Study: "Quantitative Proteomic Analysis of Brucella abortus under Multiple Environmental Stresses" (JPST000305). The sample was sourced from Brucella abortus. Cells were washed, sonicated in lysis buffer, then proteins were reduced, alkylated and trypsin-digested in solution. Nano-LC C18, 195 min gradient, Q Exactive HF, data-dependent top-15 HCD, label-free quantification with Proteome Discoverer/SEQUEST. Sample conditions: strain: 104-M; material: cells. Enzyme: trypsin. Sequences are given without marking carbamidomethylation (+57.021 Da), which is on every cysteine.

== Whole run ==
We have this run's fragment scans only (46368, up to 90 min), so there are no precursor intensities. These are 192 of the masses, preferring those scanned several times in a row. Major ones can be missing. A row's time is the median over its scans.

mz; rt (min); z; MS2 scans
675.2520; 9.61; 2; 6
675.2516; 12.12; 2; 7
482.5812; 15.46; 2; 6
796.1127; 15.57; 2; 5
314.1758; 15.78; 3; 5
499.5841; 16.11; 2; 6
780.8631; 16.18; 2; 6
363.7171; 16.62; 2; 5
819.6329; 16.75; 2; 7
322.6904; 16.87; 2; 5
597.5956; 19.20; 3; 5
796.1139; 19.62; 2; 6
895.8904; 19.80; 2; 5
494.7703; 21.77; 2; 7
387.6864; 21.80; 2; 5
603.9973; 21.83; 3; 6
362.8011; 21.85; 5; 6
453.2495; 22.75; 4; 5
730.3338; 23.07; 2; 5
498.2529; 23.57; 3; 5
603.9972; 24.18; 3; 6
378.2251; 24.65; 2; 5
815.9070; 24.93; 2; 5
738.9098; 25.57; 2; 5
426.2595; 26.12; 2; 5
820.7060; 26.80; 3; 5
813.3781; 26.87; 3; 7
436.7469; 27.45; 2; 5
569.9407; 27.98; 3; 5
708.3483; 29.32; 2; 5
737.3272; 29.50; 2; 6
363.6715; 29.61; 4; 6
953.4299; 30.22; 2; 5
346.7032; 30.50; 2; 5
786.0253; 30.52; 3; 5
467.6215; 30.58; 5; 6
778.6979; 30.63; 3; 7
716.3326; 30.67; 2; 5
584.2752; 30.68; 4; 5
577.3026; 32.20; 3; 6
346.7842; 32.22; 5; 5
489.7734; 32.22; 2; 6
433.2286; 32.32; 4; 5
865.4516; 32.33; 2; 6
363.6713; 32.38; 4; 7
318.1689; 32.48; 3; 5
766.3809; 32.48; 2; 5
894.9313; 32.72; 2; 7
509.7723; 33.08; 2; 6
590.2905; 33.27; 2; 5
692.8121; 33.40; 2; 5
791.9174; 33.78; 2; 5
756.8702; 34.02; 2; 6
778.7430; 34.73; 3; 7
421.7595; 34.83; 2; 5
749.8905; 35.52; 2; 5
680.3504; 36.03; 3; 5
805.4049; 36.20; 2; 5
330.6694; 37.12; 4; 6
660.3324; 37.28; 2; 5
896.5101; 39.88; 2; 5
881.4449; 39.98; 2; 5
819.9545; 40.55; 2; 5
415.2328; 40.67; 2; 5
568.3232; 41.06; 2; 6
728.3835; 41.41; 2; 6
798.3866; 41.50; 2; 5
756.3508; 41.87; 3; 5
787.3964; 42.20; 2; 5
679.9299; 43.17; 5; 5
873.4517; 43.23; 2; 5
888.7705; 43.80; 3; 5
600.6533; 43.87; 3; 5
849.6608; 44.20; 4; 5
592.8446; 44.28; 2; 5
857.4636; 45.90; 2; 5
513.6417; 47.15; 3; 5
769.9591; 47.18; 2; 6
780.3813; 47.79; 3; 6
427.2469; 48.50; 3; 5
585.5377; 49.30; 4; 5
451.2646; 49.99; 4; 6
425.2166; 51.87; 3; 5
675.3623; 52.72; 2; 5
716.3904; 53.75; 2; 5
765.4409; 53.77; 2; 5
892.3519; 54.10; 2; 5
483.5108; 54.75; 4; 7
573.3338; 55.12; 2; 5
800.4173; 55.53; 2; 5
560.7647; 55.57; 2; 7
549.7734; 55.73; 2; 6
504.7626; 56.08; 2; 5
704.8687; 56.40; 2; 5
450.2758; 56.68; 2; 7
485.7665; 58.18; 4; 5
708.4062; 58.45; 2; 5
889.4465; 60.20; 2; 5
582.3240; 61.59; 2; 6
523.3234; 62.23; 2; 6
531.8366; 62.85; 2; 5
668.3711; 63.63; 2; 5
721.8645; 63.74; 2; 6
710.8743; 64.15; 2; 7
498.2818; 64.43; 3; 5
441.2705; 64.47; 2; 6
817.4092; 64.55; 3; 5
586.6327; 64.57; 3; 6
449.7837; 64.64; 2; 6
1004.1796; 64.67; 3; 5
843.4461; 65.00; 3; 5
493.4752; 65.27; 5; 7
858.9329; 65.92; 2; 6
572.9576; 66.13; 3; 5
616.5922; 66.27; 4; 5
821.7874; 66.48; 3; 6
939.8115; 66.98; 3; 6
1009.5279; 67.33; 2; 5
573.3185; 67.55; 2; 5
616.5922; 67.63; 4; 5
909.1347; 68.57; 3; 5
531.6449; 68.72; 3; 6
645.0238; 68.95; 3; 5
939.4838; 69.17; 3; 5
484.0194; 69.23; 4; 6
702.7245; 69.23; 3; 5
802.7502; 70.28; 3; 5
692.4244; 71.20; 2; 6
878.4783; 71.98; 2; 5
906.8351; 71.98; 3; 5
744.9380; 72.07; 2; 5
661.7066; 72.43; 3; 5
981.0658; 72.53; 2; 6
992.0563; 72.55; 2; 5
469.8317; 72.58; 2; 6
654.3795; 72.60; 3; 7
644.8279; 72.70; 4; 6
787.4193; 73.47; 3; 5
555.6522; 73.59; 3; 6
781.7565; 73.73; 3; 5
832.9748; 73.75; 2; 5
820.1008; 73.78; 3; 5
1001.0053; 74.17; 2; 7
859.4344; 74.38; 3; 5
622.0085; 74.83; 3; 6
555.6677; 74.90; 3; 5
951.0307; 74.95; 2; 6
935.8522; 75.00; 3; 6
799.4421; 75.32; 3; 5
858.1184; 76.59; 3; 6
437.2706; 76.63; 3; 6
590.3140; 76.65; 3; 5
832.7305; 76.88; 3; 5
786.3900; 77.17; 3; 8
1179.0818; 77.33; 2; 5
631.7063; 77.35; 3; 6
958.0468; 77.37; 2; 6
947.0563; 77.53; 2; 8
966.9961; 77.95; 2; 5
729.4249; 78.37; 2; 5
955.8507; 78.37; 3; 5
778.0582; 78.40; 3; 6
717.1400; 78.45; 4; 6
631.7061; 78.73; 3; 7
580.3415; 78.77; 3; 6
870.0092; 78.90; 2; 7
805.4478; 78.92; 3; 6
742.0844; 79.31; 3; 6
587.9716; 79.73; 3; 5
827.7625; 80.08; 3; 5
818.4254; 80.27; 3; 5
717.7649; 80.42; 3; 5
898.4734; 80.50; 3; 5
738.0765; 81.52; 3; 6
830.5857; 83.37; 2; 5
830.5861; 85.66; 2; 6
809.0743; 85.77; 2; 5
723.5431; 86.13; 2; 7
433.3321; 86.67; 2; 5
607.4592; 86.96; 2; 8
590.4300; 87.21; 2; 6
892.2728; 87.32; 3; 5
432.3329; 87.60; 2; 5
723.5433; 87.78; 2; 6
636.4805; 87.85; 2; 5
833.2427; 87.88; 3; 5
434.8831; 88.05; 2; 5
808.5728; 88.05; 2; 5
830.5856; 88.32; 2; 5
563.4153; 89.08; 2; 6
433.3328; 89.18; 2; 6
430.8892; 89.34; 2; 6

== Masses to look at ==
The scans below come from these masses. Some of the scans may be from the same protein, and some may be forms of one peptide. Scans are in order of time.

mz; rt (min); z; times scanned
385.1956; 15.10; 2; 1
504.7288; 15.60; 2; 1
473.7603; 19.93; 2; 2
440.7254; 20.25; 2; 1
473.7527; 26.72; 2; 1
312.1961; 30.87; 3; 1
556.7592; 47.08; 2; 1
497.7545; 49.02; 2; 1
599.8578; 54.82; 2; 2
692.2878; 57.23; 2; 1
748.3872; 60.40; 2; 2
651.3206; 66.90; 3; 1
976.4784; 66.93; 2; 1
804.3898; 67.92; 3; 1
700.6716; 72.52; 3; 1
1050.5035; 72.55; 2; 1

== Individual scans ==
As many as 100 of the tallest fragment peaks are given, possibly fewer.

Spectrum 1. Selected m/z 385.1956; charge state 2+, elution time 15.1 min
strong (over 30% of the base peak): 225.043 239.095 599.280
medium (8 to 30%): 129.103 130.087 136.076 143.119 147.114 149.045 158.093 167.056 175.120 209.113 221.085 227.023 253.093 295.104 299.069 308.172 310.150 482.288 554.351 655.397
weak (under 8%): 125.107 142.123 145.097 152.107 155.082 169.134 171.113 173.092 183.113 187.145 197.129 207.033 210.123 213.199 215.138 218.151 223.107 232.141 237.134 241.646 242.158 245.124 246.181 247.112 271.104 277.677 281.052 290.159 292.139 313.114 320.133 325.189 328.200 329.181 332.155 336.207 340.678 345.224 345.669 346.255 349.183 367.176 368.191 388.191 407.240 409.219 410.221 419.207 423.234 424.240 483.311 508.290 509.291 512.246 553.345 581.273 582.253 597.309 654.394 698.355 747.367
Best match: AVSYSSR
Match probability: 90%
Protein: Isoleucine--tRNA ligase (ileS, P0C123)
Peaks accounted for: 175.120 (y1+), 349.183 (y3+), 512.246 (y4+), 599.280 (y5+), 698.355 (y6+), 171.113 (b2+), 158.093 (y1-NH3+), 245.124 (y2-NH3+), 332.155 (y3-NH3+), 581.273 (y5-H2O+), 582.253 (y5-NH3+), 143.119 (a2+), 136.076 (imm Y)

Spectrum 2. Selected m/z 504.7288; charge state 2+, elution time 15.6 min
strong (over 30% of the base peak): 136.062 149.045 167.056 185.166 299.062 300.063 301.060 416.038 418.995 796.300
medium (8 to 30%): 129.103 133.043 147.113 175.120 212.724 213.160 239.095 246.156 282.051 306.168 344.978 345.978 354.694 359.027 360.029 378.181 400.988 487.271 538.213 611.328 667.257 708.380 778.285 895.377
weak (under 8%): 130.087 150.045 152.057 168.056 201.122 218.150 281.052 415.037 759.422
Best match: LVEECCAK
Match probability: 99%
Protein: Isoleucine--tRNA ligase (ileS, P0C123)
Peaks accounted for: 147.113 (y1+), 218.150 (y2+), 378.181 (y3+), 538.213 (y4+), 667.257 (y5+), 796.300 (y6+), 895.377 (y7+), 213.160 (b2+), 129.103 (y1-H2O+), 130.087 (y1-NH3+), 201.122 (y2-NH3+), 778.285 (y6-H2O+), 185.166 (a2+), 133.043 (imm C(cam))

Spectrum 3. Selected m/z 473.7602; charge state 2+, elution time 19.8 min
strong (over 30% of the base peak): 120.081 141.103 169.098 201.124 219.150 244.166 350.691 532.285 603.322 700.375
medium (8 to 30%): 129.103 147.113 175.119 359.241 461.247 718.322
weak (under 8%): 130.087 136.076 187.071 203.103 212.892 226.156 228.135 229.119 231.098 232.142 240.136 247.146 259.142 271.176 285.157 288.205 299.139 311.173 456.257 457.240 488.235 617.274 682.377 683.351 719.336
Best match: FVPAAGQTR
Match probability: 99%
Protein: Isoleucine--tRNA ligase (ileS, P0C123)
Peaks accounted for: 175.119 (y1+), 461.247 (y4+), 532.285 (y5+), 603.322 (y6+), 700.375 (y7+), 350.691 (y7++), 247.146 (b2+), 259.142 (y2-NH3+), 683.351 (y7-NH3+), 219.150 (a2+), 141.103 (int PA-CO), 169.098 (int PA), 240.136 (int PAA), 120.081 (imm F)

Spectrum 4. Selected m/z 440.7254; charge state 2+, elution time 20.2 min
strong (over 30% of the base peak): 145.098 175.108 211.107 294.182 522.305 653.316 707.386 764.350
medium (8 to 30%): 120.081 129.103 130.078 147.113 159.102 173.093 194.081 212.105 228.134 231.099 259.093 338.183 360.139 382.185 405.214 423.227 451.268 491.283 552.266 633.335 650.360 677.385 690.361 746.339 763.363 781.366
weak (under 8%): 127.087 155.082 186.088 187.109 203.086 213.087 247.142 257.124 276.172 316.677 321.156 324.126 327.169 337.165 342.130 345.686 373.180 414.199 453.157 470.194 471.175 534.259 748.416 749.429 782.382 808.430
Best match: VQTEEFK
Match probability: 99%
Protein: Isoleucine--tRNA ligase (ileS, P0C123)
Peaks accounted for: 147.113 (y1+), 294.182 (y2+), 423.227 (y3+), 552.266 (y4+), 653.316 (y5+), 781.366 (y6+), 228.134 (b2+), 129.103 (y1-H2O+), 276.172 (y2-H2O+), 405.214 (y3-H2O+), 534.259 (y4-H2O+), 763.363 (y6-H2O+), 764.350 (y6-NH3+), 382.185 (y6-H2O++), 211.107 (b2-NH3+), 342.130 (int TEE-H2O), 360.139 (int TEE), 120.081 (imm F)
Apparently also in the isolation window: ATGQALYR (2+, m/z 440.24): 173.093 (b2+), 338.183 (y2+), 451.268 (y3+), 522.305 (y4+), 650.360 (y5+), 707.386 (y6+), 808.430 (y7+)

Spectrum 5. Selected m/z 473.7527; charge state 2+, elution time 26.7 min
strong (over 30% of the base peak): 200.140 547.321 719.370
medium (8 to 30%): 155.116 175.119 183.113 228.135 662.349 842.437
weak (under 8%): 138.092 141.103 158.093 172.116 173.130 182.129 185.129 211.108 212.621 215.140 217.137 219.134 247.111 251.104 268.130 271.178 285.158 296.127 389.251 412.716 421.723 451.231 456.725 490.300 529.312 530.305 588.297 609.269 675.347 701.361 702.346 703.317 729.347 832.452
Best match: NLGDGTTLR
Match probability: 99%
Protein: Isoleucine--tRNA ligase (ileS, P0C123)
Peaks accounted for: 175.119 (y1+), 389.251 (y3+), 490.300 (y4+), 547.321 (y5+), 662.349 (y6+), 719.370 (y7+), 832.452 (y8+), 228.135 (b2+), 285.158 (b3+), 158.093 (y1-NH3+), 271.178 (y2-NH3+), 529.312 (y5-H2O+), 701.361 (y7-H2O+), 702.346 (y7-NH3+), 211.108 (b2-NH3+), 268.130 (b3-NH3+), 200.140 (a2+), 215.140 (int TL)

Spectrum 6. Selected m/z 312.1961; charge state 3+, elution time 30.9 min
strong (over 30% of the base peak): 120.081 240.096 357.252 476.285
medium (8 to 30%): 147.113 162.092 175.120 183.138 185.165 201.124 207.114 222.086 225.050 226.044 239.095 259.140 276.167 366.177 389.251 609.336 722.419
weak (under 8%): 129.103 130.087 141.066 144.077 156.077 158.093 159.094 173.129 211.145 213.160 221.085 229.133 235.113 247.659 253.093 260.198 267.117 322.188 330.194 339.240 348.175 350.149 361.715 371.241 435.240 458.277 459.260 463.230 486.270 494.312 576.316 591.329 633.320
Best match: IVLDHPLK
Match probability: 99%
Protein: Isoleucine--tRNA ligase (ileS, P0C123)
Peaks accounted for: 147.113 (y1+), 260.198 (y2+), 357.252 (y3+), 494.312 (y4+), 247.659 (y4++), 609.336 (y5+), 722.419 (y6+), 361.715 (y6++), 213.160 (b2+), 129.103 (y1-H2O+), 130.087 (y1-NH3+), 339.240 (y3-H2O+), 591.329 (y5-H2O+), 185.165 (a2+)

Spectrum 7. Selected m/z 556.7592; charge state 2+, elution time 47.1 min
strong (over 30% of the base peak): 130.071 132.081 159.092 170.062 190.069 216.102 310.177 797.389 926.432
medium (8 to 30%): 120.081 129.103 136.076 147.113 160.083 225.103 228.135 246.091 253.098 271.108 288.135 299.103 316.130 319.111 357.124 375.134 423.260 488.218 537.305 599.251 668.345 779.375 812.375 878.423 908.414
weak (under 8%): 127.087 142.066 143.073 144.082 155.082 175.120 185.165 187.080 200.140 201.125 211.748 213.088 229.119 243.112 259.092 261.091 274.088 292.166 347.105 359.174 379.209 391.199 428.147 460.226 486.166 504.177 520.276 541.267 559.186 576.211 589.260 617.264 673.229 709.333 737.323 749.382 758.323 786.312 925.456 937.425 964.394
Best match: WEEMNLYK
Match probability: 99%
Protein: Isoleucine--tRNA ligase (ileS, P0C123)
Peaks accounted for: 147.113 (y1+), 310.177 (y2+), 423.260 (y3+), 537.305 (y4+), 668.345 (y5+), 797.389 (y6+), 926.432 (y7+), 316.130 (b2+), 576.211 (b4+), 129.103 (y1-H2O+), 292.166 (y2-H2O+), 520.276 (y4-NH3+), 779.375 (y6-H2O+), 908.414 (y7-H2O+), 673.229 (b5-NH3+), 786.312 (b6-NH3+), 288.135 (a2+), 357.124 (int EMN-H2O), 359.174 (int MNL), 375.134 (int EMN), 391.199 (int NLY), 488.218 (int EMNL), 504.177 (int EEMN), 136.076 (imm Y), 159.092 (imm W)

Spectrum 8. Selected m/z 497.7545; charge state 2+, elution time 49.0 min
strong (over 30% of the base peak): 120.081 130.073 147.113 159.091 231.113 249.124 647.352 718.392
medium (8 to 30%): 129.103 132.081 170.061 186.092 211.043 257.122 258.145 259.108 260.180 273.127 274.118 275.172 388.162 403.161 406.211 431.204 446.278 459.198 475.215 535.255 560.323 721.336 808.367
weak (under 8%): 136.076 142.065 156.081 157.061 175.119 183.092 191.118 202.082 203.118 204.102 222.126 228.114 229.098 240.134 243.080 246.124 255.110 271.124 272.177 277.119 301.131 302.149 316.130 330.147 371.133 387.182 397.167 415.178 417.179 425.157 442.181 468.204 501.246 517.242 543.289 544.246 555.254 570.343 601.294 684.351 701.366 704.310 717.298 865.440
Best match: EFASNWIK
Match probability: 99%
Protein: Isoleucine--tRNA ligase (ileS, P0C123)
Peaks accounted for: 147.113 (y1+), 446.278 (y3+), 560.323 (y4+), 647.352 (y5+), 718.392 (y6+), 277.119 (b2+), 129.103 (y1-H2O+), 543.289 (y4-NH3+), 701.366 (y6-NH3+), 259.108 (b2-H2O+), 330.147 (b3-H2O+), 417.179 (b4-H2O+), 717.298 (b6-H2O+), 249.124 (a2+), 202.082 (int SN), 301.131 (int NW), 388.162 (int SNW), 459.198 (int ASNW), 501.246 (int SNWI), 120.081 (imm F), 159.091 (imm W)
Apparently also in the isolation window: WSWEMQK (2+, m/z 497.73): 274.118 (b2+), 275.172 (y2+), 406.211 (y3+), 535.255 (y4+), 721.336 (y5+), 808.367 (y6+)

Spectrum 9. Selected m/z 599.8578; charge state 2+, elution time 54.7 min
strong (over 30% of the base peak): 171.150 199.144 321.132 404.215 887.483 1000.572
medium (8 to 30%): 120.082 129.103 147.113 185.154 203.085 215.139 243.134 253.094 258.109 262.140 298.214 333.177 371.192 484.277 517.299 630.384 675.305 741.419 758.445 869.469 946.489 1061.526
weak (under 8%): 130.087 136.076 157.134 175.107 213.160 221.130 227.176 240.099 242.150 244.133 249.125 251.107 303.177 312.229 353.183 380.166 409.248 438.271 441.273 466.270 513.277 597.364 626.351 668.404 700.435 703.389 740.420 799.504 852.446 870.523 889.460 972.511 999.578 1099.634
Best match: VVIEQLIAADK
Match probability: 99%
Protein: Isoleucine--tRNA ligase (ileS, P0C123)
Peaks accounted for: 147.113 (y1+), 262.140 (y2+), 333.177 (y3+), 404.215 (y4+), 517.299 (y5+), 630.384 (y6+), 758.445 (y7+), 887.483 (y8+), 1000.572 (y9+), 1099.634 (y10+), 199.144 (b2+), 312.229 (b3+), 441.273 (b4+), 129.103 (y1-H2O+), 130.087 (y1-NH3+), 244.133 (y2-H2O+), 741.419 (y7-NH3+), 869.469 (y8-H2O+), 171.150 (a2+), 213.160 (int VI), 215.139 (int IE-CO), 227.176 (int LI), 240.099 (int EQ-H2O), 242.150 (int QL), 243.134 (int IE), 258.109 (int EQ), 298.214 (int LIA), 353.183 (int IEQ-H2O), 371.192 (int IEQ), 484.277 (int IEQL)

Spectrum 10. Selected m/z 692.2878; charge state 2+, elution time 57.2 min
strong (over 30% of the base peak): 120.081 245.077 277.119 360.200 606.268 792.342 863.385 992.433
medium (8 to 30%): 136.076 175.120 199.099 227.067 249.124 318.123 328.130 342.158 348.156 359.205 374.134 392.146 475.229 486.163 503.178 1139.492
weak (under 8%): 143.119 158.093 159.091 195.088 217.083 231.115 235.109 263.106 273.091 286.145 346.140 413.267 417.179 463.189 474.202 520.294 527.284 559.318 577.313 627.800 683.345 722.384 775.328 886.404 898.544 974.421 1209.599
Best match: EDFEAWMDNAR
Match probability: 99%
Protein: Isoleucine--tRNA ligase (ileS, P0C123)
Peaks accounted for: 175.120 (y1+), 360.200 (y3+), 475.229 (y4+), 606.268 (y5+), 792.342 (y6+), 863.385 (y7+), 992.433 (y8+), 1139.492 (y9+), 245.077 (b2+), 392.146 (b3+), 158.093 (y1-NH3+), 775.328 (y6-NH3+), 974.421 (y8-H2O+), 227.067 (b2-H2O+), 374.134 (b3-H2O+), 503.178 (b4-H2O+), 217.083 (a2+), 235.109 (int DF-CO), 249.124 (int FE-CO), 263.106 (int DF), 277.119 (int FE), 348.156 (int FEA), 120.081 (imm F), 159.091 (imm W)

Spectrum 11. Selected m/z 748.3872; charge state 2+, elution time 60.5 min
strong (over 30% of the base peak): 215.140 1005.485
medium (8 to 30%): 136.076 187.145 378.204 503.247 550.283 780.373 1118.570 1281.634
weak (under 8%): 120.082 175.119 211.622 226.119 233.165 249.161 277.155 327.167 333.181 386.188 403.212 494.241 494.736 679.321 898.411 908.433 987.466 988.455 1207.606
Best match: TLYLPQTEFPMR
Match probability: 99%
Protein: Isoleucine--tRNA ligase (ileS, P0C123)
Peaks accounted for: 175.119 (y1+), 403.212 (y3+), 550.283 (y4+), 679.321 (y5+), 780.373 (y6+), 908.433 (y7+), 1005.485 (y8+), 503.247 (y8++), 1118.570 (y9+), 1281.634 (y10+), 215.140 (b2+), 378.204 (b3+), 386.188 (y3-NH3+), 987.466 (y8-H2O+), 988.455 (y8-NH3+), 494.241 (y8-H2O++), 494.736 (y8-NH3++), 187.145 (a2+), 226.119 (int PQ), 249.161 (int LY-CO), 277.155 (int LY), 327.167 (int PQT), 120.082 (imm F), 136.076 (imm Y)

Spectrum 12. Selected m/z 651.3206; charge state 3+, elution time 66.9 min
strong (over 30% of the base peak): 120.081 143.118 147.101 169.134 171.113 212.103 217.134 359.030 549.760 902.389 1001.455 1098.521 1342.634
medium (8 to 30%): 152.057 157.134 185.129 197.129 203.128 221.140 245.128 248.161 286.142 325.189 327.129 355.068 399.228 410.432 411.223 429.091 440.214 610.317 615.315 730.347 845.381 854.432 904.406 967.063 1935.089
Best match: GIDPNIPFPVGDDGFYTK
Match probability: 99%
Protein: Isoleucine--tRNA ligase (ileS, P0C123)
Peaks accounted for: 248.161 (y2+), 411.223 (y3+), 615.315 (y5+), 730.347 (y6+), 845.381 (y7+), 902.389 (y8+), 1001.455 (y9+), 1098.521 (y10+), 549.760 (y10++), 1342.634 (y12+), 171.113 (b2+), 286.142 (b3+), 610.317 (b6+), 854.432 (b8+), 143.118 (a2+), 169.134 (int PV-CO), 197.129 (int PV), 212.103 (int PN), 217.134 (int PF-CO), 245.128 (int PF), 325.189 (int PNI), 327.129 (int DPN), 440.214 (int IDPN), 120.081 (imm F)

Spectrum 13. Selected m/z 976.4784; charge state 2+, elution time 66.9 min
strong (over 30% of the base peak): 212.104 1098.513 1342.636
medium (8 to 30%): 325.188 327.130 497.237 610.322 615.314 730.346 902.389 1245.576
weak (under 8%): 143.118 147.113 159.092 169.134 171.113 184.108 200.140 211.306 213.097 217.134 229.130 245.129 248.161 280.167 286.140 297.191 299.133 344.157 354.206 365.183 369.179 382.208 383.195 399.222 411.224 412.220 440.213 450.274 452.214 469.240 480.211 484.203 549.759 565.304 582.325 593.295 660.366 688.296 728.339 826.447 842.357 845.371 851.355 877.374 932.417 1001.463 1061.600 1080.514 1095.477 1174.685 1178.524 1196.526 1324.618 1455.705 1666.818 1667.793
Same neutral mass as scan 12, at another charge and at about the same time. Recurring here: scan 12's y5+, y6+, y7+, y8+, y9+, y10+, y10++ and y12+.
Best match: GIDPNIPFPVGDDGFYTK
Match probability: 99%
Protein: Isoleucine--tRNA ligase (ileS, P0C123)
Peaks accounted for: 147.113 (y1+), 248.161 (y2+), 411.224 (y3+), 615.314 (y5+), 730.346 (y6+), 845.371 (y7+), 902.389 (y8+), 1001.463 (y9+), 1098.513 (y10+), 549.759 (y10++), 1245.576 (y11+), 1342.636 (y12+), 1455.705 (y13+), 1666.818 (y15+), 171.113 (b2+), 286.140 (b3+), 383.195 (b4+), 497.237 (b5+), 610.322 (b6+), 1080.514 (y10-H2O+), 1324.618 (y12-H2O+), 365.183 (b4-H2O+), 480.211 (b5-NH3+), 593.295 (b6-NH3+), 143.118 (a2+), 469.240 (a5+), 582.325 (a6+), 184.108 (int PN-CO), 212.104 (int PN), 217.134 (int PF-CO), 245.129 (int PF), 325.188 (int PNI), 327.130 (int DPN), 369.179 (int PVGD), 440.213 (int IDPN), 484.203 (int PVGDD)

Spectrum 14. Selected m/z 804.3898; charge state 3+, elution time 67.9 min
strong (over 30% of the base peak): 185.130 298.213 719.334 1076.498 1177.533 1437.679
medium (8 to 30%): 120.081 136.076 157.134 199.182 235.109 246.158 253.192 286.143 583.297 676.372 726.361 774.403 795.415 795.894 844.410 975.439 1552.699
Best match: LAILGDFENPYTTMNFHAEAR as its M+1 isotope
Match probability: 85%
Protein: Isoleucine--tRNA ligase (ileS, P0C123)
Peaks accounted for: 246.158 (y2+), 583.297 (y5+), 844.410 (y7+), 975.439 (y8+), 1076.498 (y9+), 1177.533 (y10+), 1437.679 (y12+), 719.334 (y12++), 185.130 (b2+), 298.213 (b3+), 157.134 (a2+), 286.143 (int LGD), 120.081 (imm F), 136.076 (imm Y)

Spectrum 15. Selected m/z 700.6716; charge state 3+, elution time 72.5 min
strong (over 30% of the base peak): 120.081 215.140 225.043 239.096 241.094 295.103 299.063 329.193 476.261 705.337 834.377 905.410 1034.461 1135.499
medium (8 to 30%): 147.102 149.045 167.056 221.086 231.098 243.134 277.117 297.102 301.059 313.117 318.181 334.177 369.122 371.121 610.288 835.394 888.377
Best match: IEYGLFEITEAENDFGPR
Match probability: 90%
Protein: Isoleucine--tRNA ligase (ileS, P0C123)
Peaks accounted for: 329.193 (y3+), 476.261 (y4+), 705.337 (y6+), 834.377 (y7+), 905.410 (y8+), 1034.461 (y9+), 1135.499 (y10+), 243.134 (b2+), 888.377 (y8-NH3+), 215.140 (a2+), 231.098 (int TE), 277.117 (int FE), 318.181 (int GLF), 334.177 (int YGL), 120.081 (imm F)

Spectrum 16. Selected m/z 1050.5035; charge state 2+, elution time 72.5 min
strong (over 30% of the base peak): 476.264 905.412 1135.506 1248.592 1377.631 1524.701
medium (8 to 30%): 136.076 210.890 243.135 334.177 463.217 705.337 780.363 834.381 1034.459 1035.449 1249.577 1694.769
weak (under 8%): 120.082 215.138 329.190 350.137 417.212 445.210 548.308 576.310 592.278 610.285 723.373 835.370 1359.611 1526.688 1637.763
The same neutral mass as scan 15, at another charge and at about the same time. Recurring here: that scan's b2+, y3+, y4+, y6+, y7+, y8+, y9+ and y10+.
Best match: IEYGLFEITEAENDFGPR
Match probability: 99%
Protein: Isoleucine--tRNA ligase (ileS, P0C123)
Peaks accounted for: 329.190 (y3+), 476.264 (y4+), 705.337 (y6+), 834.381 (y7+), 905.412 (y8+), 1034.459 (y9+), 1135.506 (y10+), 1248.592 (y11+), 1377.631 (y12+), 1524.701 (y13+), 1637.763 (y14+), 243.135 (b2+), 463.217 (b4+), 576.310 (b5+), 723.373 (b6+), 1359.611 (y12-H2O+), 445.210 (b4-H2O+), 215.138 (a2+), 548.308 (a5+), 334.177 (int YGL), 350.137 (int EYG), 120.082 (imm F), 136.076 (imm Y)

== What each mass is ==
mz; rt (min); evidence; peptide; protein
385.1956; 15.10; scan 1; AVSYSSR; ileS
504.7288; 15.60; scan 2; LVEECCAK; ileS
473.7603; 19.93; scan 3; FVPAAGQTR; ileS
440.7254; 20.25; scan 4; VQTEEFK; ileS
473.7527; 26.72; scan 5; NLGDGTTLR; ileS
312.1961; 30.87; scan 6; IVLDHPLK; ileS
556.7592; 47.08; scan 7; WEEMNLYK; ileS
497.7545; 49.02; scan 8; EFASNWIK; ileS
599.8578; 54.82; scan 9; VVIEQLIAADK; ileS
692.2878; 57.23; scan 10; EDFEAWMDNAR; ileS
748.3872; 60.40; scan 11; TLYLPQTEFPMR; ileS
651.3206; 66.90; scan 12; GIDPNIPFPVGDDGFYTK; ileS
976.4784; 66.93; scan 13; GIDPNIPFPVGDDGFYTK; ileS
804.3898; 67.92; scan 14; LAILGDFENPYTTMNFHAEAR as its M+1 isotope; ileS
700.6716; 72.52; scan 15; IEYGLFEITEAENDFGPR; ileS
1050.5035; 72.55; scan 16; IEYGLFEITEAENDFGPR; ileS

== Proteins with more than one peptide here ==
- Scans 1, 2, 3, 4, 5, 6, 7, 8, 9, 10, 11, 12, 13, 14, 15 and 16: 14 peptides of Isoleucine--tRNA ligase (ileS, P0C123). These scans cover residues 12-23, 37-44, 136-150, 152-172, 254-278, 289-296, 315-322, 358-368, 374-391, 420-430, 466-474 and 486-494 of its 972 residues.